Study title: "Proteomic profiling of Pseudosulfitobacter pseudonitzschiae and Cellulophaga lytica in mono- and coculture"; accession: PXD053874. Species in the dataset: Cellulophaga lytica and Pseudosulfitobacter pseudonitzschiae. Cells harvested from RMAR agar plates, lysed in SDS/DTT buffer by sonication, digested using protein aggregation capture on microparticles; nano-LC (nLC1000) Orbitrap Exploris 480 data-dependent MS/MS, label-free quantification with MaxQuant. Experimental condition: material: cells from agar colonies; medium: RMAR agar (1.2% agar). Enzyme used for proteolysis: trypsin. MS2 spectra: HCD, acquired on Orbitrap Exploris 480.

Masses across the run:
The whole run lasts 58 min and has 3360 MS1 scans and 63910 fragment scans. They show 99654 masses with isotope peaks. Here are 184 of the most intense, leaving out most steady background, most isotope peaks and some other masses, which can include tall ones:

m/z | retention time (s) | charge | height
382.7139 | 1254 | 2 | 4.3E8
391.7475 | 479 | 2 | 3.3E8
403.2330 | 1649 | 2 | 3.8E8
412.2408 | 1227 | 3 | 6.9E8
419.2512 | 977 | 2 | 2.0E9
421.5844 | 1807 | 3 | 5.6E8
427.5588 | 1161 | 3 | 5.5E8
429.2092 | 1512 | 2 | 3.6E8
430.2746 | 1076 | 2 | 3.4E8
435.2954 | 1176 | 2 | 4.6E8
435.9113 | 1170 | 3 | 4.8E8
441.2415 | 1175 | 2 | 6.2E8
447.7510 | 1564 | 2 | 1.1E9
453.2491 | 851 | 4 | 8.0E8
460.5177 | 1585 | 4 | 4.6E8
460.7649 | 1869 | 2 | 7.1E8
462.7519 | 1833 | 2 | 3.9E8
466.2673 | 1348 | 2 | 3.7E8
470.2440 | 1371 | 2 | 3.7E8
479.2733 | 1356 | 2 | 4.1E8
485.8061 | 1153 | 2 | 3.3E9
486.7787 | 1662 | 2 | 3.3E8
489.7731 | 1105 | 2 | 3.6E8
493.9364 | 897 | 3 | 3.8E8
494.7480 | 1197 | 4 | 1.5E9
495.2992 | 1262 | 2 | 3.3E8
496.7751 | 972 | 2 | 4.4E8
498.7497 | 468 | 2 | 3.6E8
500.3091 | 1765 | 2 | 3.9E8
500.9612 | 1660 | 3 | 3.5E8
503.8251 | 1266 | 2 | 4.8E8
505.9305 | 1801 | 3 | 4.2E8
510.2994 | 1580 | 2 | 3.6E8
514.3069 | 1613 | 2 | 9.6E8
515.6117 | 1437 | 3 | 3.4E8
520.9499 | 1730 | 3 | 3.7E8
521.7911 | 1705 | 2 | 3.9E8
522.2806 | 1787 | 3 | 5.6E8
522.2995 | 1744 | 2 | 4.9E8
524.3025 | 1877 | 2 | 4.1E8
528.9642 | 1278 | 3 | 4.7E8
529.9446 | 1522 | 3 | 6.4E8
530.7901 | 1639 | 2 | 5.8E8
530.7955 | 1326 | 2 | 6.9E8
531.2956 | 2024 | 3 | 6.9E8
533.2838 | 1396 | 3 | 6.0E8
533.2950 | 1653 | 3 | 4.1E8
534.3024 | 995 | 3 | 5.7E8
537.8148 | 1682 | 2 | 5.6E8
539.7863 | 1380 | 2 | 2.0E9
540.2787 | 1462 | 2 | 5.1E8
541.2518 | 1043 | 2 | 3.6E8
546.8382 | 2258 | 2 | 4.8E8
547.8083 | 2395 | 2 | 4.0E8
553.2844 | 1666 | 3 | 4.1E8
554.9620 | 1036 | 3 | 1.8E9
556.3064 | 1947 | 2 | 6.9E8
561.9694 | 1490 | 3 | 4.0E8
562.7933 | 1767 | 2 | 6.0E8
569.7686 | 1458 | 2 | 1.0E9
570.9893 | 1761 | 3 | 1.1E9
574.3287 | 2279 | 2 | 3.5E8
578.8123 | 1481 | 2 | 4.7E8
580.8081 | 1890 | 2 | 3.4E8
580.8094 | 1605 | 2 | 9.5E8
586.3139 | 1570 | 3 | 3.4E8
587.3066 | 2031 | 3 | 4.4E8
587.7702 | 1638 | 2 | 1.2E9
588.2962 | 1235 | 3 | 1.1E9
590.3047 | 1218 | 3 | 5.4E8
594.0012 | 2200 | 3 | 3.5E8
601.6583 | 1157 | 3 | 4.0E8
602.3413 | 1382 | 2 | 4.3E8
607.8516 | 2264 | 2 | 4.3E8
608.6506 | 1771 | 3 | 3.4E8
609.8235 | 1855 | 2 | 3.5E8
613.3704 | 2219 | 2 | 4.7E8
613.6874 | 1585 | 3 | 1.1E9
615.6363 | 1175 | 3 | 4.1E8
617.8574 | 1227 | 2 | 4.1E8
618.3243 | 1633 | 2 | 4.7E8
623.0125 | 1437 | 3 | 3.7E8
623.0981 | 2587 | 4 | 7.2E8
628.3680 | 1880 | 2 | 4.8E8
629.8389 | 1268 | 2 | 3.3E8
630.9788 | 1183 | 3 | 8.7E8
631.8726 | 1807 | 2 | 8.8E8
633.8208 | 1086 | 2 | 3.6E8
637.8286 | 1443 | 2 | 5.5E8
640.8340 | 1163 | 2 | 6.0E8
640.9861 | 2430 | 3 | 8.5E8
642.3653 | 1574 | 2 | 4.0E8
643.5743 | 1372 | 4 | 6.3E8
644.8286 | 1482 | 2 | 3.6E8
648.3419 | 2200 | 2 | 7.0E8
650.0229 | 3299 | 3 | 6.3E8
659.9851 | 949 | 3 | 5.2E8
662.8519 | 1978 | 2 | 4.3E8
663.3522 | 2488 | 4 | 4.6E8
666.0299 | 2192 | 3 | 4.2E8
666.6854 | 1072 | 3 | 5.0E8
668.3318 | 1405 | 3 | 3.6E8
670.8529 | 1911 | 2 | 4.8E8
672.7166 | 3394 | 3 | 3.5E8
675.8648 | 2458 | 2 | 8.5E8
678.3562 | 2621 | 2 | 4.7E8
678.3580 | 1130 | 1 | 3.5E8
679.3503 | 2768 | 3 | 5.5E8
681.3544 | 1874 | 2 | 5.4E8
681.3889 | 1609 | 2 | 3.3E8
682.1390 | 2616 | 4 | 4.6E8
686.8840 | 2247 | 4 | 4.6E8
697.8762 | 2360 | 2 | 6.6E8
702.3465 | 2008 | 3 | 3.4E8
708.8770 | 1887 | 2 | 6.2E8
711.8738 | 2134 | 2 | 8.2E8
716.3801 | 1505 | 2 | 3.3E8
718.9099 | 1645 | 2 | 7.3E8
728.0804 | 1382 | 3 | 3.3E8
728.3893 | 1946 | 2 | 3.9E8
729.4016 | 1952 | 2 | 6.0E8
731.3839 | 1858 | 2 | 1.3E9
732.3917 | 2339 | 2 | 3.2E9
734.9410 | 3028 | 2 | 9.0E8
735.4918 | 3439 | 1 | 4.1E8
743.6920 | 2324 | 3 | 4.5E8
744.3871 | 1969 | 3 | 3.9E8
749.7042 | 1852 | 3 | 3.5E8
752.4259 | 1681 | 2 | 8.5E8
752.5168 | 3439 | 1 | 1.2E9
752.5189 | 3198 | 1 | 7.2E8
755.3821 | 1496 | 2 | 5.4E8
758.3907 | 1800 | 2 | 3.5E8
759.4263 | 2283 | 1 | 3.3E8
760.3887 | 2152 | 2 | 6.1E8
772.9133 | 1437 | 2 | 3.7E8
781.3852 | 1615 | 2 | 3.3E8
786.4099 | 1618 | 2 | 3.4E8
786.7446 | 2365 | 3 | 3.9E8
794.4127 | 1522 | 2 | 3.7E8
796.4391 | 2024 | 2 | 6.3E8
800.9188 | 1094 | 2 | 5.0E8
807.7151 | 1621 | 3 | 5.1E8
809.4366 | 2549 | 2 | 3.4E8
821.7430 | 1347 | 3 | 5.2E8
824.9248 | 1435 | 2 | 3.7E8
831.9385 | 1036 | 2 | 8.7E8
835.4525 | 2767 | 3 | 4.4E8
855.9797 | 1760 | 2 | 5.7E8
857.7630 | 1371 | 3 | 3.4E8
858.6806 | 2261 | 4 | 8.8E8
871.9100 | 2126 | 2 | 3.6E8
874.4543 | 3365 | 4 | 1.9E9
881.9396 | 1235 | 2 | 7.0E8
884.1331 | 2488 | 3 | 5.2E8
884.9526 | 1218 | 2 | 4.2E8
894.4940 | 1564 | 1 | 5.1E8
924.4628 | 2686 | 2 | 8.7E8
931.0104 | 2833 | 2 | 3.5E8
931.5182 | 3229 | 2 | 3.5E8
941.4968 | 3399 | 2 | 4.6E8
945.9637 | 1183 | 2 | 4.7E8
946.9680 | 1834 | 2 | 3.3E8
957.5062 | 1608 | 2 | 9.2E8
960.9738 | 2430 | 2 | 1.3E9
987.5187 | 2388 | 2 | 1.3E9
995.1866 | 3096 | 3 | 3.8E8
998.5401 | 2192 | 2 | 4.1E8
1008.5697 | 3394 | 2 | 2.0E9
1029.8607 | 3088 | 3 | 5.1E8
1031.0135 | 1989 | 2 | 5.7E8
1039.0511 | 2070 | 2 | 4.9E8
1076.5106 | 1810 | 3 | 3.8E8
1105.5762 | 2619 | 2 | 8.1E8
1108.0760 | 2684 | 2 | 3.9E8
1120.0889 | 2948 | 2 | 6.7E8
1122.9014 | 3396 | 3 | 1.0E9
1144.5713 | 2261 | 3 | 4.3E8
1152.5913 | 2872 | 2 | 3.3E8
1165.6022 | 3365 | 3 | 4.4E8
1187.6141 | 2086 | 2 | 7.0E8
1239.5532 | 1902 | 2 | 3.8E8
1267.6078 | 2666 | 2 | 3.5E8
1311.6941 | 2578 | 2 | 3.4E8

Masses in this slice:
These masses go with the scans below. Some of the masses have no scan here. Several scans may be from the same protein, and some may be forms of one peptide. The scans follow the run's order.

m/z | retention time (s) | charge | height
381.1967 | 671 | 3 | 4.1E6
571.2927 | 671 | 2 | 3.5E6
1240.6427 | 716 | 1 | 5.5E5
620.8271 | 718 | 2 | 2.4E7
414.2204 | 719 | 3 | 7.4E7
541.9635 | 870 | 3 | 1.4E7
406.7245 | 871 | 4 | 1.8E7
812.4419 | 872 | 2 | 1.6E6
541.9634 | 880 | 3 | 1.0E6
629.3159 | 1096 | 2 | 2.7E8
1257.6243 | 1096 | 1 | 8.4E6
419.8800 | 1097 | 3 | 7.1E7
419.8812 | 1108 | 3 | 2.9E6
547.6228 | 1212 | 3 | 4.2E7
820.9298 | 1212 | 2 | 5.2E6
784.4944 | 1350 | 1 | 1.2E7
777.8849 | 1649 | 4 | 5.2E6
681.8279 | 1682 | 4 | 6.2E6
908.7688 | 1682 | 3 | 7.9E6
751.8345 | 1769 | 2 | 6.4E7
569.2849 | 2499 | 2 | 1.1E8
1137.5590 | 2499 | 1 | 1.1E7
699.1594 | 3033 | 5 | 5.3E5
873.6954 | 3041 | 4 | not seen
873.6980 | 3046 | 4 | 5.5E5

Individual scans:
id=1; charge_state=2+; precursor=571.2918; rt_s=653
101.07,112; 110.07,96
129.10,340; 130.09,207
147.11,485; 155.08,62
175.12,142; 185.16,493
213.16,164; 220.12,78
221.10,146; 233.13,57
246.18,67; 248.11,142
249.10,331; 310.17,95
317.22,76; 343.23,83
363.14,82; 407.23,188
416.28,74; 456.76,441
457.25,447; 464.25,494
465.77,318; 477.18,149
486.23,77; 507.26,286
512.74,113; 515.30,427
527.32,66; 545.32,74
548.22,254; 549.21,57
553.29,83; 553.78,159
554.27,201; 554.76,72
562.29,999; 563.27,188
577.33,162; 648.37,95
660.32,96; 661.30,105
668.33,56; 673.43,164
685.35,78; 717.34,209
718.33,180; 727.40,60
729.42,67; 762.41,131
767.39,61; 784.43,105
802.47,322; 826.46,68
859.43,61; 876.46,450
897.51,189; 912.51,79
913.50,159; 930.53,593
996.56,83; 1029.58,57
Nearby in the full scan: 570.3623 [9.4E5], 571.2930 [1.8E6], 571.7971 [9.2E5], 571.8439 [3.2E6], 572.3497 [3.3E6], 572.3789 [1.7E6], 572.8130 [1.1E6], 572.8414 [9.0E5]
First choice: QHNNALGPYK (confidence 99%)
Assignments: 147.11 [y(1) +K], 310.17 [y(2) +Y], 407.23 [y(3) +P], 464.25 [y(4) +G], 577.33 [y(5) +L], 648.37 [y(6) +A], 762.41 [y(7) +N], 876.46 [y(8) +N], 507.26 [y(9)++ +H], 129.10 [y(1)-H2O], 130.09 [y(1)-NH3], 859.43 [y(8)-NH3], 248.11 [b(2)-H2O], 249.10 [b(2)-NH3], 363.14 [b(3)-NH3], 477.18 [b(4)-NH3], 548.22 [b(5)-NH3], 660.32 [b(6)-H2O], 661.30 [b(6)-NH3], 717.34 [b(7)-H2O], 718.33 [b(7)-NH3], 101.07 [a(1)], 562.29 [parent-H2O++], 155.08 [int. GP], 110.07 [Imm-H]

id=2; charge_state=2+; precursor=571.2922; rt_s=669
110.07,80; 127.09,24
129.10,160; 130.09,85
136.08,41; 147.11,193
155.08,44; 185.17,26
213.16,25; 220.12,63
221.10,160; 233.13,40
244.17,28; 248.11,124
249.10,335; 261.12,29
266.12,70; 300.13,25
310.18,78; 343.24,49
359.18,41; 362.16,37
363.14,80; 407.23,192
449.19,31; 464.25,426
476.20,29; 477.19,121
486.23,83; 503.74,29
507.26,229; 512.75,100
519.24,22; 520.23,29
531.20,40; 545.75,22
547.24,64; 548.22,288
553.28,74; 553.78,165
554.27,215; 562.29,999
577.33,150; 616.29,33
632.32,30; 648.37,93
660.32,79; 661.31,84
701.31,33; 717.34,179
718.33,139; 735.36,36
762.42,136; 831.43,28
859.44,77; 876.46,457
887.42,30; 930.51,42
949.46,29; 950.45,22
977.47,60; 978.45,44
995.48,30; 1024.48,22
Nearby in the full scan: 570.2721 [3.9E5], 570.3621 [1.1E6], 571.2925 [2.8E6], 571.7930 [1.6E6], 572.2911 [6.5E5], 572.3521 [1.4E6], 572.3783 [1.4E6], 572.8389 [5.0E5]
Same precursor as scan 1 and at about the same time. Shared peaks include that scan's y(2), y(3), y(4), y(5), y(6), y(7), y(8) and y(9)++.
First choice: QHNNALGPYK (confidence 99%)
Assignments: 147.11 [y(1) +K], 310.18 [y(2) +Y], 407.23 [y(3) +P], 464.25 [y(4) +G], 577.33 [y(5) +L], 648.37 [y(6) +A], 762.42 [y(7) +N], 876.46 [y(8) +N], 507.26 [y(9)++ +H], 266.12 [b(2) +QH], 735.36 [b(7)], 129.10 [y(1)-H2O], 130.09 [y(1)-NH3], 248.11 [b(2)-H2O], 249.10 [b(2)-NH3], 362.16 [b(3)-H2O], 363.14 [b(3)-NH3], 476.20 [b(4)-H2O], 477.19 [b(4)-NH3], 547.24 [b(5)-H2O], 548.22 [b(5)-NH3], 660.32 [b(6)-H2O], 661.31 [b(6)-NH3], 717.34 [b(7)-H2O], 718.33 [b(7)-NH3], 359.18 [b(7)-H2O++], 977.47 [b(9)-H2O], 978.45 [b(9)-NH3], 562.29 [parent-H2O++], 127.09 [int. GP-CO], 155.08 [int. GP], 233.13 [int. PY-CO], 261.12 [int. PY], 300.13 [int. NNA], 110.07 [Imm-H], 136.08 [Imm-Y]

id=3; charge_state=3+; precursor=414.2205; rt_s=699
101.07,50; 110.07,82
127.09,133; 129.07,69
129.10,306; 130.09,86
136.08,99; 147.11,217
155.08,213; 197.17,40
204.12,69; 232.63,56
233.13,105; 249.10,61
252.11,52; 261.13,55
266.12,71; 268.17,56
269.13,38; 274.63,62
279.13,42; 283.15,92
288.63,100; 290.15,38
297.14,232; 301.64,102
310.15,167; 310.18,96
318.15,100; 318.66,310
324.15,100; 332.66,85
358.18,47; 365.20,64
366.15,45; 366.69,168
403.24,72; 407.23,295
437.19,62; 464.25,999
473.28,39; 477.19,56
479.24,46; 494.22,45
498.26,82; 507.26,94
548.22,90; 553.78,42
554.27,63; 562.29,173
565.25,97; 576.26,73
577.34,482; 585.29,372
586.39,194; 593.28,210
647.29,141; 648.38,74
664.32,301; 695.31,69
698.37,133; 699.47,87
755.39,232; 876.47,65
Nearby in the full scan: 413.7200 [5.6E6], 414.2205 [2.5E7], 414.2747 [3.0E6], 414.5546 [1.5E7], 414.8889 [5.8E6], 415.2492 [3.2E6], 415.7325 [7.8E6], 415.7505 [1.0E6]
Relative to scan 2, this peptide measures about 99.07 Da heavier. The peaks in common include scan 2's y(1), y(3), y(4), y(5), y(6), y(8) and y(9)++. Shifted by that mass: scan 2's b(2) to 365.20 (b(3) here).
First choice: VQHNNALGPYK (confidence 99%)
Assignments: 147.11 [y(1) +K], 407.23 [y(3) +PY], 204.12 [y(3)++], 464.25 [y(4) +G], 232.63 [y(4)++], 577.34 [y(5) +L], 648.38 [y(6) +A], 876.47 [y(8) +NN], 507.26 [y(9)++ +H], 365.20 [b(3) +VQH], 479.24 [b(4) +N], 593.28 [b(5) +N], 297.14 [b(5)++], 664.32 [b(6) +A], 332.66 [b(6)++], 129.10 [y(1)-H2O], 130.09 [y(1)-NH3], 576.26 [b(5)-NH3], 288.63 [b(5)-NH3++], 647.29 [b(6)-NH3], 324.15 [b(6)-NH3++], 127.09 [int. GP-CO], 155.08 [int. GP], 233.13 [int. PY-CO], 252.11 [int. HN], 261.13 [int. PY], 268.17 [int. LGP], 318.15 [int. GPY], 366.15 [int. HNN], 437.19 [int. HNNA], 494.22 [int. QHNN], 101.07 [Imm-Q], 110.07 [Imm-H], 136.08 [Imm-Y]
Probable second peptide in the scan: AGLSSTYK/2 at m/z 413.72, with 129.07 [b(2)], 498.26 [y(4)], 585.29 [y(5)], 698.37 [y(6)], 755.39 [y(7)]

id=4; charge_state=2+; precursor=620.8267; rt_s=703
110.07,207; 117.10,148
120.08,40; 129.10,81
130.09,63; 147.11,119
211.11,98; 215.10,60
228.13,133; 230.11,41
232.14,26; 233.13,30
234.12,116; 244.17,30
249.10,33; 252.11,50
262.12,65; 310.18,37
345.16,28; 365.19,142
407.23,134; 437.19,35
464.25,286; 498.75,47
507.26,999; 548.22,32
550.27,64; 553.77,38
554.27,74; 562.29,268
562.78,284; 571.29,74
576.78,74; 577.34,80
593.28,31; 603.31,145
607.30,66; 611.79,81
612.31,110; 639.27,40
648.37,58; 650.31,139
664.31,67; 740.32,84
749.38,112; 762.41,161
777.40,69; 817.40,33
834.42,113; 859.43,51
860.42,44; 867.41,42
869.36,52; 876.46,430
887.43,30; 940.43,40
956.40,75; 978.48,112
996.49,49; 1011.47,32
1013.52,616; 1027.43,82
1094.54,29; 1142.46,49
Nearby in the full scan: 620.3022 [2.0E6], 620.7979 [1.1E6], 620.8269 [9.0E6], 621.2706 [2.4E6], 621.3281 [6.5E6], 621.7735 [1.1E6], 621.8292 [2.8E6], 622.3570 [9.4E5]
Same neutral mass as scan 3, at another charge and at about the same time. The peaks in common include that scan's b(5), b(6), y(1), y(3), y(4), y(6), y(8) and y(9)++.
First choice: VQHNNALGPYK (confidence 99%)
Assignments: 147.11 [y(1) +K], 310.18 [y(2) +Y], 407.23 [y(3) +P], 464.25 [y(4) +G], 648.37 [y(6) +AL], 762.41 [y(7) +N], 876.46 [y(8) +N], 1013.52 [y(9) +H], 507.26 [y(9)++], 571.29 [y(10)++ +Q], 228.13 [b(2) +VQ], 365.19 [b(3) +H], 593.28 [b(5) +NN], 664.31 [b(6) +A], 777.40 [b(7) +L], 834.42 [b(8) +G], 1094.54 [b(10) +PY], 129.10 [y(1)-H2O], 130.09 [y(1)-NH3], 859.43 [y(8)-NH3], 996.49 [y(9)-NH3], 498.75 [y(9)-NH3++], 562.78 [y(10)-NH3++], 211.11 [b(2)-NH3], 817.40 [b(8)-NH3], 612.31 [parent-NH3++], 252.11 [int. HN], 437.19 [int. HNNA], 110.07 [Imm-H]

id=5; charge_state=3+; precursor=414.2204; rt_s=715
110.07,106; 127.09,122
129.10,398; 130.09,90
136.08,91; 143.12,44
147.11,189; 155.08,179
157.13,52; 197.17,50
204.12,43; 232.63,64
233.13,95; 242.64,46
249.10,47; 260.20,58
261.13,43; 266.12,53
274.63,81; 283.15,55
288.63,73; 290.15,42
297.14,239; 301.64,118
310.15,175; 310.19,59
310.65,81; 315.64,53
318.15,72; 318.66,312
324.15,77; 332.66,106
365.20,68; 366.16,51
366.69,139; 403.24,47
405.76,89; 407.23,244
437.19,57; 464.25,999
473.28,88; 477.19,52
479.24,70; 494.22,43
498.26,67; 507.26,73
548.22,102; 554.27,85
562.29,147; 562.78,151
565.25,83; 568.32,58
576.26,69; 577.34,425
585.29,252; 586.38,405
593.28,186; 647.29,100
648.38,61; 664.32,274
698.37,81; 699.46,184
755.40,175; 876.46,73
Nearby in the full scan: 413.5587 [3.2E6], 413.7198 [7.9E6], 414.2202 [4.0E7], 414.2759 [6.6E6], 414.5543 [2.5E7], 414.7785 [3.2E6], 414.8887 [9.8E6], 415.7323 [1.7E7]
Same precursor as scan 3 and at about the same time. The peaks in common include that scan's y(3), y(3)++, y(4), y(4)++, y(5), y(6), y(8) and y(9)++.
First choice: VQHNNALGPYK (confidence 99%)
Assignments: 147.11 [y(1) +K], 407.23 [y(3) +PY], 204.12 [y(3)++], 464.25 [y(4) +G], 232.63 [y(4)++], 577.34 [y(5) +L], 648.38 [y(6) +A], 876.46 [y(8) +NN], 507.26 [y(9)++ +H], 365.20 [b(3) +VQH], 479.24 [b(4) +N], 593.28 [b(5) +N], 297.14 [b(5)++], 664.32 [b(6) +A], 332.66 [b(6)++], 129.10 [y(1)-H2O], 130.09 [y(1)-NH3], 562.78 [y(10)-NH3++], 576.26 [b(5)-NH3], 288.63 [b(5)-NH3++], 647.29 [b(6)-NH3], 324.15 [b(6)-NH3++], 127.09 [int. GP-CO], 155.08 [int. GP], 233.13 [int. PY-CO], 261.13 [int. PY], 318.15 [int. GPY], 437.19 [int. HNNA], 110.07 [Imm-H], 136.08 [Imm-Y]
Probable second peptide in the scan: AGLSSTYK/2 at m/z 413.72, with 498.26 [y(4)], 585.29 [y(5)], 698.37 [y(6)], 755.40 [y(7)]

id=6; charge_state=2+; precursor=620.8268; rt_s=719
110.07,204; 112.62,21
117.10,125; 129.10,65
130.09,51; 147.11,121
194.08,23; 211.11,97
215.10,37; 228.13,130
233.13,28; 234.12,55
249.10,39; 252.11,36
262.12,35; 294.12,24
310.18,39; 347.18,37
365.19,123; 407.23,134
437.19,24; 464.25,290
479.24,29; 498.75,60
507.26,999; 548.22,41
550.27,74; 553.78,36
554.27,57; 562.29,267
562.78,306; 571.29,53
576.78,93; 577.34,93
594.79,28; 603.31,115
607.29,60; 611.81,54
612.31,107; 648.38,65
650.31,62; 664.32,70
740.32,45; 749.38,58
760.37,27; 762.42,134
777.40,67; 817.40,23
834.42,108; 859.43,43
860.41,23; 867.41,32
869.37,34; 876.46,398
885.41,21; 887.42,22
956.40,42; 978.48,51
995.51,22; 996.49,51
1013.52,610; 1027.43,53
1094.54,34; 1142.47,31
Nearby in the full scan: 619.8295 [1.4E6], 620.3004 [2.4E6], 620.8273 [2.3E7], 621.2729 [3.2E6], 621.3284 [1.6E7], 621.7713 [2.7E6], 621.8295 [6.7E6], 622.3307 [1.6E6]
Same precursor as scan 4 and at about the same time. Shared peaks include that scan's y(3), y(4), y(6), y(7), y(8), y(9), y(9)++ and y(10)++.
First choice: VQHNNALGPYK (confidence 99%)
Assignments: 147.11 [y(1) +K], 310.18 [y(2) +Y], 407.23 [y(3) +P], 464.25 [y(4) +G], 577.34 [y(5) +L], 648.38 [y(6) +A], 762.42 [y(7) +N], 876.46 [y(8) +N], 1013.52 [y(9) +H], 507.26 [y(9)++], 571.29 [y(10)++ +Q], 228.13 [b(2) +VQ], 365.19 [b(3) +H], 479.24 [b(4) +N], 664.32 [b(6) +NA], 777.40 [b(7) +L], 834.42 [b(8) +G], 1094.54 [b(10) +PY], 129.10 [y(1)-H2O], 130.09 [y(1)-NH3], 859.43 [y(8)-NH3], 996.49 [y(9)-NH3], 498.75 [y(9)-NH3++], 562.78 [y(10)-NH3++], 211.11 [b(2)-NH3], 347.18 [b(3)-H2O], 760.37 [b(7)-NH3], 817.40 [b(8)-NH3], 612.31 [parent-NH3++], 252.11 [int. HN], 437.19 [int. HNNA], 110.07 [Imm-H]

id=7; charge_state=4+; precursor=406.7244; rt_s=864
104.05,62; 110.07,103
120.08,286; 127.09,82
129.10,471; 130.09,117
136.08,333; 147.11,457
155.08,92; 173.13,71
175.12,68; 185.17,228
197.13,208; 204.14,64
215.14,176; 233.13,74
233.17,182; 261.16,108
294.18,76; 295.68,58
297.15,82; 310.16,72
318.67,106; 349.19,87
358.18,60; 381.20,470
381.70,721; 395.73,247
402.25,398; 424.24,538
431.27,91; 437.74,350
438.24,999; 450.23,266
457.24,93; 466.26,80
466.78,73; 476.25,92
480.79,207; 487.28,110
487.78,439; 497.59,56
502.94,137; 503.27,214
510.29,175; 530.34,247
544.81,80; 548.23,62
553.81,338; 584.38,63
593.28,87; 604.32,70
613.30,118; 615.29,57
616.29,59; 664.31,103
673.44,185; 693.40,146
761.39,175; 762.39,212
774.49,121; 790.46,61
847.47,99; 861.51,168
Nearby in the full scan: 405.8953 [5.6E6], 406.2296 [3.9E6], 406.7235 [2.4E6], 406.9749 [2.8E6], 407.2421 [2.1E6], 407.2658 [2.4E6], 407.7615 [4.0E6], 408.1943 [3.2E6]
Relative to scan 3, this peptide measures about 383.23 Da heavier. The peaks in common include scan 3's b(5), b(5)++ and b(6). Shifted by that mass, divided by the ion's charge: that scan's y(1) to 530.34 (y(5) here), y(3) to 790.46 (y(7) here), y(3)++ to 395.73 (y(7)++ here), y(4) to 847.47 (y(8) here), y(4)++ to 424.24 (y(8)++ here).
First choice: VQHNNALGPYKGGLR (confidence 99%)
Assignments: 175.12 [y(1) +R], 402.25 [y(4) +GGL], 530.34 [y(5) +K], 693.40 [y(6) +Y], 790.46 [y(7) +P], 395.73 [y(7)++], 847.47 [y(8) +G], 424.24 [y(8)++], 480.79 [y(9)++ +L], 466.26 [y(13)+++], 593.28 [b(5)], 297.15 [b(5)++], 664.31 [b(6) +A], 457.24 [b(9)-H2O++], 349.19 [int. YKG], 110.07 [Imm-H], 136.08 [Imm-Y]

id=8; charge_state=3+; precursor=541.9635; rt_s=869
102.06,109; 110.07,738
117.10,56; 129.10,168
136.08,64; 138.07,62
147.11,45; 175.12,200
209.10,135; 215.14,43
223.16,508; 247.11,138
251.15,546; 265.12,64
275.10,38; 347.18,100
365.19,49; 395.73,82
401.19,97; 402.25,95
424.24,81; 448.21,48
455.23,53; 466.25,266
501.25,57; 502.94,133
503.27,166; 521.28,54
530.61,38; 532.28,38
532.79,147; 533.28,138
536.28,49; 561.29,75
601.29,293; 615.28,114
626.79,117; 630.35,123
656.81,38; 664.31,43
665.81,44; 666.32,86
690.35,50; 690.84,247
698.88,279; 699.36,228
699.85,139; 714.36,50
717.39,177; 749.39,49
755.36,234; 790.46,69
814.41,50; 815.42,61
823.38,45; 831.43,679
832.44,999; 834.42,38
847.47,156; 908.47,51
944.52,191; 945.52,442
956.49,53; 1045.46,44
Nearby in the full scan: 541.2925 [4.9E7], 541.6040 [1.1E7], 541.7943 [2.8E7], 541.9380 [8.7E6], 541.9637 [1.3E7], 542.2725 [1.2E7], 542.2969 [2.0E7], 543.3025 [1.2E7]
The same neutral mass as scan 7, at another charge and at about the same time. The peaks in common include scan 7's b(6), y(1), y(4), y(7), y(7)++, y(8), y(8)++ and y(13)+++.
First choice: VQHNNALGPYKGGLR (confidence 99%)
Assignments: 175.12 [y(1) +R], 402.25 [y(4) +GGL], 790.46 [y(7) +PYK], 395.73 [y(7)++], 847.47 [y(8) +G], 424.24 [y(8)++], 630.35 [y(12)++], 698.88 [y(13)++ +H], 466.25 [y(13)+++], 365.19 [b(3) +VQH], 664.31 [b(6) +NNA], 834.42 [b(8) +LG], 347.18 [b(3)-H2O], 536.28 [parent-NH3+++], 110.07 [Imm-H], 136.08 [Imm-Y]
Probable second peptide in the scan: HLNGVLSADR/2 at m/z 541.29, with 251.15 [b(2)], 448.21 [y(4)], 717.39 [y(7)], 831.43 [y(8)], 944.52 [y(9)]

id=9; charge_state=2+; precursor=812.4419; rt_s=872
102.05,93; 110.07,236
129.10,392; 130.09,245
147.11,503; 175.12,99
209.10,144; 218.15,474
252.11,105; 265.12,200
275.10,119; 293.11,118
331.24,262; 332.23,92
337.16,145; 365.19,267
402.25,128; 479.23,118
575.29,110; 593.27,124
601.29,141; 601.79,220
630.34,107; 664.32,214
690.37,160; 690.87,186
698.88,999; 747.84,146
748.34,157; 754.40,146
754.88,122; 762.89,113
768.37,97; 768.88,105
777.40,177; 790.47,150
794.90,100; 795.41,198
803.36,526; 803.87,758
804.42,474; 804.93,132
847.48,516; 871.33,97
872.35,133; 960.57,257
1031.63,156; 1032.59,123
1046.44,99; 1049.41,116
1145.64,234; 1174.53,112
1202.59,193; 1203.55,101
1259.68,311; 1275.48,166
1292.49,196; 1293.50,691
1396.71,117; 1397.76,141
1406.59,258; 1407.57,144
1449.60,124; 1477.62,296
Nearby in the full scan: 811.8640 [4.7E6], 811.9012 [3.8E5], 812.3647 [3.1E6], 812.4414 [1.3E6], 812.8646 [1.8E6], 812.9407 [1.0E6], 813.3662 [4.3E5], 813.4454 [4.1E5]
Same neutral mass as scan 8, at another charge and at about the same time. Shared peaks include that scan's b(3), b(6), y(1), y(4), y(7), y(8), y(12)++ and y(13)++.
First choice: VQHNNALGPYKGGLR (confidence 99%)
Assignments: 175.12 [y(1) +R], 402.25 [y(4) +GGL], 790.47 [y(7) +PYK], 847.48 [y(8) +G], 960.57 [y(9) +L], 1145.64 [y(11) +NA], 1259.68 [y(12) +N], 630.34 [y(12)++], 698.88 [y(13)++ +H], 762.89 [y(14)++ +Q], 365.19 [b(3) +VQH], 479.23 [b(4) +N], 593.27 [b(5) +N], 664.32 [b(6) +A], 777.40 [b(7) +L], 690.37 [y(13)-NH3++], 754.40 [y(14)-NH3++], 110.07 [Imm-H]

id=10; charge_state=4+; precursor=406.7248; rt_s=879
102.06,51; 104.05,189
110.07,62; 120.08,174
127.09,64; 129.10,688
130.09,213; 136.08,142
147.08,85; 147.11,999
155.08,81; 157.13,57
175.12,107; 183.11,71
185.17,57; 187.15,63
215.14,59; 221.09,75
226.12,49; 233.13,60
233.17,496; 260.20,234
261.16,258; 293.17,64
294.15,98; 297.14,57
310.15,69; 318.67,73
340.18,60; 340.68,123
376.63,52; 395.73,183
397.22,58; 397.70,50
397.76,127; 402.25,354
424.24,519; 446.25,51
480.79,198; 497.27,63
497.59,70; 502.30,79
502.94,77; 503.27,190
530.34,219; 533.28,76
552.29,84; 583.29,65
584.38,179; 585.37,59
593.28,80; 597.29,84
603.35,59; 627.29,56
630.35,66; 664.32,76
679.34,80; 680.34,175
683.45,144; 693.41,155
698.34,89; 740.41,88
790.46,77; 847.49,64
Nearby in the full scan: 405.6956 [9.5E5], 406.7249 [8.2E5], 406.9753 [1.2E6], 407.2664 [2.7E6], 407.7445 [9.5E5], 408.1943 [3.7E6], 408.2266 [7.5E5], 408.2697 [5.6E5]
Same neutral mass as scan 9, in a different charge state and at about the same time. The peaks in common include scan 9's b(5), b(6), y(1), y(4), y(7), y(8) and y(12)++.
First choice: VQHNNALGPYKGGLR (confidence 99%)
Assignments: 175.12 [y(1) +R], 402.25 [y(4) +GGL], 530.34 [y(5) +K], 693.41 [y(6) +Y], 790.46 [y(7) +P], 395.73 [y(7)++], 847.49 [y(8) +G], 424.24 [y(8)++], 480.79 [y(9)++ +L], 630.35 [y(12)++ +NNA], 593.28 [b(5)], 297.14 [b(5)++], 664.32 [b(6) +A], 503.27 [int. PYKGG], 110.07 [Imm-H], 136.08 [Imm-Y]

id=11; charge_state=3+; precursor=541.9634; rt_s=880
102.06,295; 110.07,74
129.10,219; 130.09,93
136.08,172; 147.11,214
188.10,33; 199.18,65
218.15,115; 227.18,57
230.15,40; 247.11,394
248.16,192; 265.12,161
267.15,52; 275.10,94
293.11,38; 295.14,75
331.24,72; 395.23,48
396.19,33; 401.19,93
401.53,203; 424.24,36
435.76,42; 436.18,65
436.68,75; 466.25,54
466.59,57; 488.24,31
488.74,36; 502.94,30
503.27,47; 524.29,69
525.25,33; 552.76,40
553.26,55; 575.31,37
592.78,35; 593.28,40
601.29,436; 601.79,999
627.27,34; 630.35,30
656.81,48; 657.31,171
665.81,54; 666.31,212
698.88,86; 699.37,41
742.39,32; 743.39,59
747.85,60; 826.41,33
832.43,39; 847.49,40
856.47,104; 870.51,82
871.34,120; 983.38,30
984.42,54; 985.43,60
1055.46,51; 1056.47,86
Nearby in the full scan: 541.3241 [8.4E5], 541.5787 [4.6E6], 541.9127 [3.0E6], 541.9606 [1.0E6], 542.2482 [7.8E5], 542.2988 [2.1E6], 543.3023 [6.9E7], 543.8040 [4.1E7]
The same neutral mass as scan 7, at another charge and at about the same time. Recurring here: that scan's b(5), y(8), y(8)++ and y(13)+++.
First choice: VQHNNALGPYKGGLR (confidence 75%); or TRPTTTFTNKVETK (confidence 5%); or something else (confidence 20%)
Assignments for the first candidate: 847.49 [y(8)], 424.24 [y(8)++], 630.35 [y(12)++], 698.88 [y(13)++ +H], 466.25 [y(13)+++], 593.28 [b(5)], 110.07 [Imm-H], 136.08 [Imm-Y], 466.59 [y(13)+++ isotope]

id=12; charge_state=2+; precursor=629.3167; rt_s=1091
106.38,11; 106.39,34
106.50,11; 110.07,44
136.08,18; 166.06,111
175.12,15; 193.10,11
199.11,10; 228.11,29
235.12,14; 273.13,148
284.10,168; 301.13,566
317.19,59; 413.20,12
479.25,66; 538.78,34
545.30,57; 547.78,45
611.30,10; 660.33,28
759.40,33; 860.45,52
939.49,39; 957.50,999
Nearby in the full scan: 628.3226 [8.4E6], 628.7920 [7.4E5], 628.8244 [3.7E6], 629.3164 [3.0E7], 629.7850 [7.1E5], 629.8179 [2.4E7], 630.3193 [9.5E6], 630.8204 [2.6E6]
First choice: YHPTVDIDAAR (confidence 99%)
Assignments: 175.12 [y(1) +R], 317.19 [y(3) +AA], 545.30 [y(5) +ID], 660.33 [y(6) +D], 759.40 [y(7) +V], 860.45 [y(8) +T], 957.50 [y(9) +P], 479.25 [y(9)++], 547.78 [y(10)++ +H], 301.13 [b(2) +YH], 939.49 [y(9)-H2O], 538.78 [y(10)-H2O++], 273.13 [a(2)], 199.11 [int. PT], 235.12 [int. HP], 413.20 [int. PTVD], 110.07 [Imm-H], 136.08 [Imm-Y]

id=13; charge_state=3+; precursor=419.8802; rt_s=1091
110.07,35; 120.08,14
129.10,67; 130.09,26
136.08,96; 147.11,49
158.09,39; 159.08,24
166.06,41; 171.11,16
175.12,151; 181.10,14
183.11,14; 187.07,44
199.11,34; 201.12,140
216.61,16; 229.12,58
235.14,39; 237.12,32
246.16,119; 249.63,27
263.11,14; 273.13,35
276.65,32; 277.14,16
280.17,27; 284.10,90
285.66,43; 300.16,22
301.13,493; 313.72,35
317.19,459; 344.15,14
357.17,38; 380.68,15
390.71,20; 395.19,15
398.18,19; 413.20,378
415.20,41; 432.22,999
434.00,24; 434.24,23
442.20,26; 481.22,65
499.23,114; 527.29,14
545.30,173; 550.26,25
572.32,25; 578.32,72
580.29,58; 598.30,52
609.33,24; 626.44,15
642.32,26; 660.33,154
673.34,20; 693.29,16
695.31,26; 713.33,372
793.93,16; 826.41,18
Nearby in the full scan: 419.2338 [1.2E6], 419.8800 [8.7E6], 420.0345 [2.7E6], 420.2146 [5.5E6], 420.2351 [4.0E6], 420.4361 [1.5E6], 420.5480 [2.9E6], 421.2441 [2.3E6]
The same neutral mass as scan 12, in a different charge state and at about the same time. The peaks in common include that scan's b(2), y(1), y(3), y(5) and y(6).
First choice: YHPTVDIDAAR (confidence 99%)
Assignments: 175.12 [y(1) +R], 246.16 [y(2) +A], 317.19 [y(3) +A], 432.22 [y(4) +D], 216.61 [y(4)++], 545.30 [y(5) +I], 660.33 [y(6) +D], 301.13 [b(2) +YH], 398.18 [b(3) +P], 499.23 [b(4) +T], 598.30 [b(5) +V], 713.33 [b(6) +D], 357.17 [b(6)++], 826.41 [b(7) +I], 158.09 [y(1)-NH3], 300.16 [y(3)-NH3], 415.20 [y(4)-NH3], 527.29 [y(5)-H2O], 642.32 [y(6)-H2O], 481.22 [b(4)-H2O], 580.29 [b(5)-H2O], 695.31 [b(6)-H2O], 159.08 [int. DA-CO], 171.11 [int. PT-CO], 181.10 [int. PT-H2O], 183.11 [int. TV-H2O], 187.07 [int. DA], 199.11 [int. PT], 201.12 [int. TV], 344.15 [int. DID], 413.20 [int. PTVD], 110.07 [Imm-H], 136.08 [Imm-Y]

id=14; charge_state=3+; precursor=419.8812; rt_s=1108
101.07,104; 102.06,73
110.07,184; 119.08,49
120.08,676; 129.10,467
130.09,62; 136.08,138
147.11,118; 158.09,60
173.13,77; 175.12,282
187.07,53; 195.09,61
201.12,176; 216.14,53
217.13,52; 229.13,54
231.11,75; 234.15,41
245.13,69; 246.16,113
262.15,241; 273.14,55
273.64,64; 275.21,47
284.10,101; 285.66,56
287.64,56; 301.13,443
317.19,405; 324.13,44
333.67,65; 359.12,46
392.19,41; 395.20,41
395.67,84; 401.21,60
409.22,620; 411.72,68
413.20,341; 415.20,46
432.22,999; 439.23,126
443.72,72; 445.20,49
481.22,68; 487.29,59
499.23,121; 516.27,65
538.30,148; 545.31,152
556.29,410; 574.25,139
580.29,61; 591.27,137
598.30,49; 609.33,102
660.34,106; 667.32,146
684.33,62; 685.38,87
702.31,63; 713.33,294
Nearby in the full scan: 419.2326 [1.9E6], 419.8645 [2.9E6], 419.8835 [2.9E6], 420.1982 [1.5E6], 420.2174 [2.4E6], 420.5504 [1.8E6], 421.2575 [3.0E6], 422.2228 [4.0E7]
The same neutral mass as scan 12, at another charge and at about the same time. Recurring here: that scan's b(2), y(1), y(3), y(5) and y(6).
First choice: YHPTVDIDAAR (confidence 99%)
Assignments: 175.12 [y(1) +R], 246.16 [y(2) +A], 317.19 [y(3) +A], 432.22 [y(4) +D], 545.31 [y(5) +I], 660.34 [y(6) +D], 301.13 [b(2) +YH], 499.23 [b(4) +PT], 598.30 [b(5) +V], 713.33 [b(6) +D], 158.09 [y(1)-NH3], 229.13 [y(2)-NH3], 415.20 [y(4)-NH3], 481.22 [b(4)-H2O], 580.29 [b(5)-H2O], 273.14 [a(2)], 413.20 [int. PTVD], 110.07 [Imm-H], 136.08 [Imm-Y]
Probable second peptide in the scan: SKDGGEQFFSR/3 at m/z 419.87, with 216.14 [b(2)], 262.15 [y(2)], 409.22 [y(3)], 445.20 [b(5)], 556.29 [y(4)], 702.31 [b(7)]

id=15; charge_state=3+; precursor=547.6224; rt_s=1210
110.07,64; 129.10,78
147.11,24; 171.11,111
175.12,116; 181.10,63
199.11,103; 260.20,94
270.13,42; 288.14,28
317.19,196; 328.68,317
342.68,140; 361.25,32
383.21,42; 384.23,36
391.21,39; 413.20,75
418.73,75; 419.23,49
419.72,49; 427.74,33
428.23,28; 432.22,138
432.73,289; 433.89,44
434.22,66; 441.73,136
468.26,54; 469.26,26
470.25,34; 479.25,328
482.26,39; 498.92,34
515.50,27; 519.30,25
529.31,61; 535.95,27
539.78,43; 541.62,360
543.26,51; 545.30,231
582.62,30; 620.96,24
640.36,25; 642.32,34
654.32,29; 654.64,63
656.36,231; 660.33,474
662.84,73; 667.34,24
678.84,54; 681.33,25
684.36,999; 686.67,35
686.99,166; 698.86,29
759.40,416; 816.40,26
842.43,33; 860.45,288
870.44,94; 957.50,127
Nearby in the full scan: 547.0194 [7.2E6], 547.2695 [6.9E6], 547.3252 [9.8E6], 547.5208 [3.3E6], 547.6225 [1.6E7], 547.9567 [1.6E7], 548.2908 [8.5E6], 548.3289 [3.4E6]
Against scan 14, the neutral mass is about 383.22 Da heavier. The peaks in common include that scan's y(1), y(3), y(4), y(5) and y(6). Moved by the same mass: that scan's b(2) to 684.36 (b(6) here).
First choice: GGLRYHPTVDIDAAR (confidence 99%)
Assignments: 175.12 [y(1) +R], 317.19 [y(3) +AA], 432.22 [y(4) +D], 545.30 [y(5) +I], 660.33 [y(6) +D], 759.40 [y(7) +V], 860.45 [y(8) +T], 957.50 [y(9) +P], 479.25 [y(9)++], 384.23 [b(4)], 684.36 [b(6) +YH], 342.68 [b(6)++], 391.21 [b(7)++ +P], 441.73 [b(8)++ +T], 662.84 [b(12)++], 642.32 [y(6)-H2O], 842.43 [y(8)-H2O], 470.25 [y(9)-H2O++], 698.86 [y(12)-NH3++], 432.73 [b(8)-H2O++], 482.26 [b(9)-H2O++], 539.78 [b(10)-H2O++], 654.32 [b(12)-NH3++], 656.36 [a(6)], 541.62 [parent-H2O+++], 171.11 [int. GL], 181.10 [int. PT-H2O], 199.11 [int. PT], 413.20 [int. PTVD], 110.07 [Imm-H]

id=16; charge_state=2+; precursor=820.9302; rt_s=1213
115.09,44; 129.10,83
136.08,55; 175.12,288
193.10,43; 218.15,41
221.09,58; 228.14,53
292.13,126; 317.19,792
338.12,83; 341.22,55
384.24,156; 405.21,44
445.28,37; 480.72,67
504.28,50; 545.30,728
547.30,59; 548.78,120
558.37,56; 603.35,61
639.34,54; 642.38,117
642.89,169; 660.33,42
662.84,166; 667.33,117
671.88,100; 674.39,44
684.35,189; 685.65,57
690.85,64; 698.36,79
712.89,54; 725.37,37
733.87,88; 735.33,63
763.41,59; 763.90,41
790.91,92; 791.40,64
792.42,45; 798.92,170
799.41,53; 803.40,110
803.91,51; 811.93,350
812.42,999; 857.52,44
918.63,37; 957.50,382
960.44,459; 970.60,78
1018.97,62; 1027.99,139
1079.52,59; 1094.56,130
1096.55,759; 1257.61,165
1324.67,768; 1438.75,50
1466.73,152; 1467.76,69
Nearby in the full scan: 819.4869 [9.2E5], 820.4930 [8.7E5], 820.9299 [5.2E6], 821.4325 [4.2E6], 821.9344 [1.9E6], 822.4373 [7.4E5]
The same neutral mass as scan 15, in a different charge state and at about the same time. The peaks in common include that scan's b(4), b(6), b(12)++, y(1), y(3), y(5), y(6) and y(9).
First choice: GGLRYHPTVDIDAAR (confidence 99%)
Assignments: 175.12 [y(1) +R], 317.19 [y(3) +AA], 545.30 [y(5) +ID], 660.33 [y(6) +D], 957.50 [y(9) +PTV], 1094.56 [y(10) +H], 1257.61 [y(11) +Y], 763.90 [y(13)++ +LR], 792.42 [y(14)++ +G], 228.14 [b(3) +GGL], 384.24 [b(4) +R], 547.30 [b(5) +Y], 684.35 [b(6) +H], 1096.55 [b(10)], 548.78 [b(10)++], 1324.67 [b(12) +ID], 662.84 [b(12)++], 698.36 [b(13)++ +A], 1466.73 [b(14) +A], 733.87 [b(14)++], 667.33 [b(6)-NH3], 763.41 [b(7)-H2O], 1079.52 [b(10)-NH3], 725.37 [b(14)-NH3++], 1438.75 [a(14)], 811.93 [parent-H2O++], 812.42 [parent-NH3++], 136.08 [Imm-Y]

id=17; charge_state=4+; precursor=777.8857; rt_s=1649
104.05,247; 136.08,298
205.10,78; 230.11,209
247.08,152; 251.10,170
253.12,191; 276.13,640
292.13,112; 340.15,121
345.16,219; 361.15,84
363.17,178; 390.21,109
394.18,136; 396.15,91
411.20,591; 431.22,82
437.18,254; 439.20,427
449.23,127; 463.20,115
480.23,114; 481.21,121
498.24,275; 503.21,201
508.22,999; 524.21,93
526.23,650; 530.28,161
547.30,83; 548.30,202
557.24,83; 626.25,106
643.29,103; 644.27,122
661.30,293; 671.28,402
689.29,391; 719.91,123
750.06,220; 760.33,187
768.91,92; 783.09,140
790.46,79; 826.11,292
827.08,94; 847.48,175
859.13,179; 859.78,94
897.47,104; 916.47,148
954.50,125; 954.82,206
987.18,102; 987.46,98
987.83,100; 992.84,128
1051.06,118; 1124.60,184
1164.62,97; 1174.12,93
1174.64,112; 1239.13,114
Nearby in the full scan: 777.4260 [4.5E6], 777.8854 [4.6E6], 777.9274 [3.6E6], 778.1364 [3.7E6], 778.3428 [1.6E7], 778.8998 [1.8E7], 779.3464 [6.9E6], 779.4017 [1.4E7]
First choice: MDNGDVEVFTGYRVQHNNALGPYKGGLR at M+1 (confidence 80%); or MDN[+0.9840]GDVEVFTGYRVQHNNALGPYKGGLR (confidence 10%)
Assignments for the first candidate: 790.46 [y(7)], 847.48 [y(8) +G], 1051.06 [y(19)++], 1124.60 [y(20)++ +F], 750.06 [y(20)+++], 1174.12 [y(21)++ +V], 783.09 [y(21)+++], 826.11 [y(22)+++ +E], 859.13 [y(23)+++ +V], 897.47 [y(24)+++ +D], 916.47 [y(25)+++ +G], 954.50 [y(26)+++ +N], 992.84 [y(27)+++ +D], 247.08 [b(2) +MD], 104.05 [Imm-M], 136.08 [Imm-Y]

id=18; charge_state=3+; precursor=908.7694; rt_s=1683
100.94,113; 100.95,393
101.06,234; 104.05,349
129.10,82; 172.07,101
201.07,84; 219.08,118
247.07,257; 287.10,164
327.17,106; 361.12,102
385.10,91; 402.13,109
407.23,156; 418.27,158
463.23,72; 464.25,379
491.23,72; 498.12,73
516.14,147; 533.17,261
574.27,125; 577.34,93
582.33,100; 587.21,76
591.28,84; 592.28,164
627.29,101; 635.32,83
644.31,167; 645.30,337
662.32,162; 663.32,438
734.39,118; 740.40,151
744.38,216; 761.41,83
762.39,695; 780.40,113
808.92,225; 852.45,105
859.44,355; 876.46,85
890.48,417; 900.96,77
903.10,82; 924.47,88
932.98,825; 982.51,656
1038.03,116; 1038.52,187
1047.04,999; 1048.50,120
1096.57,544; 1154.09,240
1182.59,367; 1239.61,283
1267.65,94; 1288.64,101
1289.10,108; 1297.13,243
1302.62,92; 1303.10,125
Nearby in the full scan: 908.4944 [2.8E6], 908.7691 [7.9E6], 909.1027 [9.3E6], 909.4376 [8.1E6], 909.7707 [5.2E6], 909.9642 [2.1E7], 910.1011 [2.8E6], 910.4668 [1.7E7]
Compared with scan 3, this peptide measures about 1483.65 Da heavier. The peaks in common include scan 3's y(3), y(4), y(5) and y(8).
First choice: MDNGDVEVFTGYRVQHNNALGPYK (confidence 99%)
Assignments: 407.23 [y(3) +PYK], 464.25 [y(4) +G], 577.34 [y(5) +L], 876.46 [y(8) +NNA], 780.40 [y(13)++], 808.92 [y(14)++ +G], 859.44 [y(15)++ +T], 932.98 [y(16)++ +F], 982.51 [y(17)++ +V], 1047.04 [y(18)++ +E], 1096.57 [y(19)++ +V], 1154.09 [y(20)++ +D], 1182.59 [y(21)++ +G], 1239.61 [y(22)++ +N], 1297.13 [y(23)++ +D], 247.07 [b(2) +MD], 361.12 [b(3) +N], 533.17 [b(5) +GD], 129.10 [y(1)-H2O], 924.47 [y(16)-NH3++], 1038.03 [y(18)-H2O++], 1038.52 [y(18)-NH3++], 516.14 [b(5)-NH3], 219.08 [a(2)], 903.10 [parent-NH3+++], 172.07 [int. NG], 287.10 [int. DNG], 402.13 [int. DNGD], 104.05 [Imm-M]

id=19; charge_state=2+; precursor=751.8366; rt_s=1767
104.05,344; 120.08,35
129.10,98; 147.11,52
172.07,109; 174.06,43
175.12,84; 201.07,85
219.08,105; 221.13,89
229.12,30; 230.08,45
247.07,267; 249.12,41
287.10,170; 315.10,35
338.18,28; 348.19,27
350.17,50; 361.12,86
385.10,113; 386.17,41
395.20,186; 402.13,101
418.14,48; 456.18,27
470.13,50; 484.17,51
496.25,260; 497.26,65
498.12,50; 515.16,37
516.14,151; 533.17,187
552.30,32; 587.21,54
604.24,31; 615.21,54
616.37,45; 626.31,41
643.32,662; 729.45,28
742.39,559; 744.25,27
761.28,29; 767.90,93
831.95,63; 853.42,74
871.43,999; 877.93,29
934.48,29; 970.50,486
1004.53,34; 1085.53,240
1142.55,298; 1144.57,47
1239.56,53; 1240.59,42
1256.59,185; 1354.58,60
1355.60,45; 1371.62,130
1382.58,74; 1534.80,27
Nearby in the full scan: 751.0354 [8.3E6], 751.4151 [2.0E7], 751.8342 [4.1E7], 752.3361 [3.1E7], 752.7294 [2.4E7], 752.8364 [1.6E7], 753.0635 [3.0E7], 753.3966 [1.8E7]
Against scan 18, the neutral mass is about 1221.63 Da lighter. Recurring here: scan 18's b(2), b(3) and b(5).
First choice: MDNGDVEVFTGYR (confidence 99%)
Assignments: 175.12 [y(1) +R], 338.18 [y(2) +Y], 395.20 [y(3) +G], 496.25 [y(4) +T], 643.32 [y(5) +F], 742.39 [y(6) +V], 871.43 [y(7) +E], 970.50 [y(8) +V], 1085.53 [y(9) +D], 1142.55 [y(10) +G], 1256.59 [y(11) +N], 1371.62 [y(12) +D], 247.07 [b(2) +MD], 361.12 [b(3) +N], 418.14 [b(4) +G], 533.17 [b(5) +D], 761.28 [b(7) +VE], 853.42 [y(7)-H2O], 1239.56 [y(11)-NH3], 1354.58 [y(12)-NH3], 515.16 [b(5)-H2O], 516.14 [b(5)-NH3], 615.21 [b(6)-NH3], 744.25 [b(7)-NH3], 219.08 [a(2)], 172.07 [int. NG], 221.13 [int. FT-CO], 229.12 [int. VE], 230.08 [int. DN], 249.12 [int. FT], 287.10 [int. DNG], 348.19 [int. VFT], 386.17 [int. NGDV], 402.13 [int. DNGD], 104.05 [Imm-M], 120.08 [Imm-F]

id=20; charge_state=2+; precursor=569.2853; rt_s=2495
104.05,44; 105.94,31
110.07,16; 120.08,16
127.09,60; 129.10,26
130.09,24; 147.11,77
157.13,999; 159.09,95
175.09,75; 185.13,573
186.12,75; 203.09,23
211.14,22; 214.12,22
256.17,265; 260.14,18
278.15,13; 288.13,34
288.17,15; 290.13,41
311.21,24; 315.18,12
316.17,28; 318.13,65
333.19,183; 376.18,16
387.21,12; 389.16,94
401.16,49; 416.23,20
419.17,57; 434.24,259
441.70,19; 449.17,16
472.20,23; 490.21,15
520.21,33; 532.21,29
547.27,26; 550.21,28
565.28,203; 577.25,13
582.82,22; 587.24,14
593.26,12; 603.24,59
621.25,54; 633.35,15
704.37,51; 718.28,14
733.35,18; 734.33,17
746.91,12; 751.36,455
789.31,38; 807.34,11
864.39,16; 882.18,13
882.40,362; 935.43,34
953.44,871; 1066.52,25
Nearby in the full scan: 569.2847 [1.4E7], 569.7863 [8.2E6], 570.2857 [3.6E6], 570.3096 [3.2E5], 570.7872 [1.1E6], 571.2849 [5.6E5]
First choice: ALAMWMTWK (confidence 99%)
Assignments: 147.11 [y(1) +K], 333.19 [y(2) +W], 434.24 [y(3) +T], 565.28 [y(4) +M], 751.36 [y(5) +W], 376.18 [y(5)++], 882.40 [y(6) +M], 441.70 [y(6)++], 953.44 [y(7) +A], 1066.52 [y(8) +L], 185.13 [b(2) +AL], 256.17 [b(3) +A], 387.21 [b(4) +M], 129.10 [y(1)-H2O], 130.09 [y(1)-NH3], 315.18 [y(2)-H2O], 316.17 [y(2)-NH3], 416.23 [y(3)-H2O], 547.27 [y(4)-H2O], 733.35 [y(5)-H2O], 734.33 [y(5)-NH3], 864.39 [y(6)-H2O], 935.43 [y(7)-H2O], 157.13 [a(2)], 175.09 [int. AM-CO], 203.09 [int. AM], 260.14 [int. TW-CO], 288.13 [int. TW], 290.13 [int. MW-CO], 318.13 [int. MW], 389.16 [int. AMW], 419.17 [int. WMT], 449.17 [int. MWM], 520.21 [int. AMWM], 550.21 [int. MWMT], 104.05 [Imm-M], 159.09 [Imm-W]

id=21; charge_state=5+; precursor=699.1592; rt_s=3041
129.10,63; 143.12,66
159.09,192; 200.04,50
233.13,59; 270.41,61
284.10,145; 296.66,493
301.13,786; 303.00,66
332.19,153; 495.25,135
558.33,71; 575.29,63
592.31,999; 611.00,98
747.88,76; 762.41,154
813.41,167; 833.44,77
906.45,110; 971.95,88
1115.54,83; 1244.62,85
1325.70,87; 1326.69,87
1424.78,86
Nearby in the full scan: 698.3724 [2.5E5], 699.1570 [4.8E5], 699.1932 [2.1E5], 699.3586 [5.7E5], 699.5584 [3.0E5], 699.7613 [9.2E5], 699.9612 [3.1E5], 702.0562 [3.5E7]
First choice: YHPTVDIDAARALAMWMTWKTSLAGLPYGGAK (confidence 90%)
Assignments: 332.19 [y(4)], 495.25 [y(5) +Y], 592.31 [y(6) +P], 296.66 [y(6)++], 762.41 [y(8) +GL], 833.44 [y(9) +A], 301.13 [b(2) +YH], 747.88 [b(14)++], 813.41 [b(15)++ +M], 906.45 [b(16)++ +W], 971.95 [b(17)++ +M], 1115.54 [b(19)++ +TW], 129.10 [y(1)-H2O], 575.29 [y(6)-NH3], 159.09 [Imm-W]

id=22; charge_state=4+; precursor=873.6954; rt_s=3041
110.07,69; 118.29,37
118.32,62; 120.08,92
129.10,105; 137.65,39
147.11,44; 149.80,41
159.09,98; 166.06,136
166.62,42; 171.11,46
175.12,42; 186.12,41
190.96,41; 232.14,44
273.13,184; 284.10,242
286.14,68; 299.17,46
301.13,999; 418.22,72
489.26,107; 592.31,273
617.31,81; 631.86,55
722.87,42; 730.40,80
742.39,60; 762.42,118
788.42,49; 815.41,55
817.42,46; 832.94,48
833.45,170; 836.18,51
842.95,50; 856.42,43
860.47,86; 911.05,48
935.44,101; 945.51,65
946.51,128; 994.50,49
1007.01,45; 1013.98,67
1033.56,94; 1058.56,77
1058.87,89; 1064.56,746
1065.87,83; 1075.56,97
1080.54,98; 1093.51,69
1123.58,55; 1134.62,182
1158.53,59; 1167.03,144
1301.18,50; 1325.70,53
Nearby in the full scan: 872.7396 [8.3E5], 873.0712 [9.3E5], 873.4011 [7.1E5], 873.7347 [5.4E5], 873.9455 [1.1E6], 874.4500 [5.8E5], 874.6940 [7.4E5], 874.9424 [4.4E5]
The same neutral mass as scan 21, in a different charge state and at about the same time. Shared peaks include scan 21's b(2), y(6), y(8) and y(9).
First choice: YHPTVDIDAARALAMWMTWKTSLAGLPYGGAK (confidence 90%)
Assignments: 147.11 [y(1) +K], 592.31 [y(6)], 762.42 [y(8) +GL], 833.45 [y(9) +A], 1033.56 [y(11) +SL], 1134.62 [y(12) +T], 631.86 [y(13)++ +K], 1064.56 [y(30)+++], 832.94 [y(31)++++ +H], 301.13 [b(2) +YH], 129.10 [y(1)-H2O], 1013.98 [b(18)-NH3++], 273.13 [a(2)], 171.11 [int. GL], 110.07 [Imm-H], 159.09 [Imm-W]

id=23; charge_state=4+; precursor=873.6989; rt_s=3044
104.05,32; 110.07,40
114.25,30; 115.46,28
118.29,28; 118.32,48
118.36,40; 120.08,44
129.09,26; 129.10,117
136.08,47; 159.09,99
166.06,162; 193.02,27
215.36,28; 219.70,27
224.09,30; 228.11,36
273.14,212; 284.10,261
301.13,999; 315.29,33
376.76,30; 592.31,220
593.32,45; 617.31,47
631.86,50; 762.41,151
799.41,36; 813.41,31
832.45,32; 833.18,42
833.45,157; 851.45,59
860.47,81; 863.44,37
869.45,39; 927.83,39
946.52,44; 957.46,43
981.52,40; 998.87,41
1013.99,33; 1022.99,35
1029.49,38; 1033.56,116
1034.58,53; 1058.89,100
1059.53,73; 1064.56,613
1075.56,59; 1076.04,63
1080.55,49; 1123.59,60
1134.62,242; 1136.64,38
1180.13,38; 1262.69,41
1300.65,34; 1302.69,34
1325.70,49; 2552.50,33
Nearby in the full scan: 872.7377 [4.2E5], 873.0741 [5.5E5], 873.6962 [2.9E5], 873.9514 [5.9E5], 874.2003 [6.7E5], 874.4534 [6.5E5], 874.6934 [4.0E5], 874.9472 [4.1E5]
The same neutral mass as scan 21, in a different charge state and at about the same time. Shared peaks include scan 21's b(2), b(15)++, y(6), y(8) and y(9).
First choice: YHPTVDIDAARALAMWMTWKTSLAGLPYGGAK (confidence 90%)
Assignments: 592.31 [y(6)], 762.41 [y(8) +GL], 833.45 [y(9) +A], 946.52 [y(10) +L], 1033.56 [y(11) +S], 1134.62 [y(12) +T], 1262.69 [y(13) +K], 631.86 [y(13)++], 1064.56 [y(30)+++], 301.13 [b(2) +YH], 813.41 [b(15)++], 129.10 [y(1)-H2O], 1013.99 [b(18)-NH3++], 273.14 [a(2)], 869.45 [parent-NH3++++], 104.05 [Imm-M], 110.07 [Imm-H], 136.08 [Imm-Y], 159.09 [Imm-W]

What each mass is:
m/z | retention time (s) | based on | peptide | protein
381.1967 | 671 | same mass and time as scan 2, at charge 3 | QHNNALGPYK | Glutamate dehydrogenase (F0RFP1)
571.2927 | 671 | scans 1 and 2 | QHNNALGPYK | Glutamate dehydrogenase (F0RFP1)
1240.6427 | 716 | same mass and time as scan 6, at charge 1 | VQHNNALGPYK | Glutamate dehydrogenase (F0RFP1)
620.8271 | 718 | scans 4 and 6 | VQHNNALGPYK | Glutamate dehydrogenase (F0RFP1)
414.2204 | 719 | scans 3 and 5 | VQHNNALGPYK | Glutamate dehydrogenase (F0RFP1)
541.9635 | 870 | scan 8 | VQHNNALGPYKGGLR | Glutamate dehydrogenase (F0RFP1)
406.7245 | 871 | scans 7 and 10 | VQHNNALGPYKGGLR | Glutamate dehydrogenase (F0RFP1)
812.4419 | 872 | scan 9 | VQHNNALGPYKGGLR | Glutamate dehydrogenase (F0RFP1)
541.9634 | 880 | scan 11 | VQHNNALGPYKGGLR (uncertain) | Glutamate dehydrogenase (F0RFP1), if the peptide is right
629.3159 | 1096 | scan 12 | YHPTVDIDAAR | Glutamate dehydrogenase (F0RFP1)
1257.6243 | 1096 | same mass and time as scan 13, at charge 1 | YHPTVDIDAAR | Glutamate dehydrogenase (F0RFP1)
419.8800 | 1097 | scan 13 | YHPTVDIDAAR | Glutamate dehydrogenase (F0RFP1)
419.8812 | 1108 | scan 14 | YHPTVDIDAAR | Glutamate dehydrogenase (F0RFP1)
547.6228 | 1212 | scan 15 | GGLRYHPTVDIDAAR | Glutamate dehydrogenase (F0RFP1)
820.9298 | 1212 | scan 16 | GGLRYHPTVDIDAAR | Glutamate dehydrogenase (F0RFP1)
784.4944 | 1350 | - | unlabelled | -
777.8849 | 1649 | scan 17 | MDNGDVEVFTGYRVQHNNALGPYKGGLR at M+1 (uncertain) | Glutamate dehydrogenase (F0RFP1)
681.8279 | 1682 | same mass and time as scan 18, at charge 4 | MDNGDVEVFTGYRVQHNNALGPYK | Glutamate dehydrogenase (F0RFP1)
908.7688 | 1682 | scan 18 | MDNGDVEVFTGYRVQHNNALGPYK | Glutamate dehydrogenase (F0RFP1)
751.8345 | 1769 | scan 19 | MDNGDVEVFTGYR | Glutamate dehydrogenase (F0RFP1)
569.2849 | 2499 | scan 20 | ALAMWMTWK | Glutamate dehydrogenase (F0RFP1)
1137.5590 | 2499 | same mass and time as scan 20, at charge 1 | ALAMWMTWK | Glutamate dehydrogenase (F0RFP1)
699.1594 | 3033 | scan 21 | YHPTVDIDAARALAMWMTWKTSLAGLPYGGAK | Glutamate dehydrogenase (F0RFP1)
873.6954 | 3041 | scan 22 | YHPTVDIDAARALAMWMTWKTSLAGLPYGGAK | Glutamate dehydrogenase (F0RFP1)
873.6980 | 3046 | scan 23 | YHPTVDIDAARALAMWMTWKTSLAGLPYGGAK | Glutamate dehydrogenase (F0RFP1)

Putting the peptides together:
- Scans 1, 2, 3, 4, 5, 6, 7, 8, 9, 10, 12, 13, 14, 15, 16, 17, 18, 19, 20, 21, 22 and 23: 10 peptides of Glutamate dehydrogenase (Celly_1161, F0RFP1). These scans cover residues 53-112 of its 427 residues. Scan 11 may belong here too.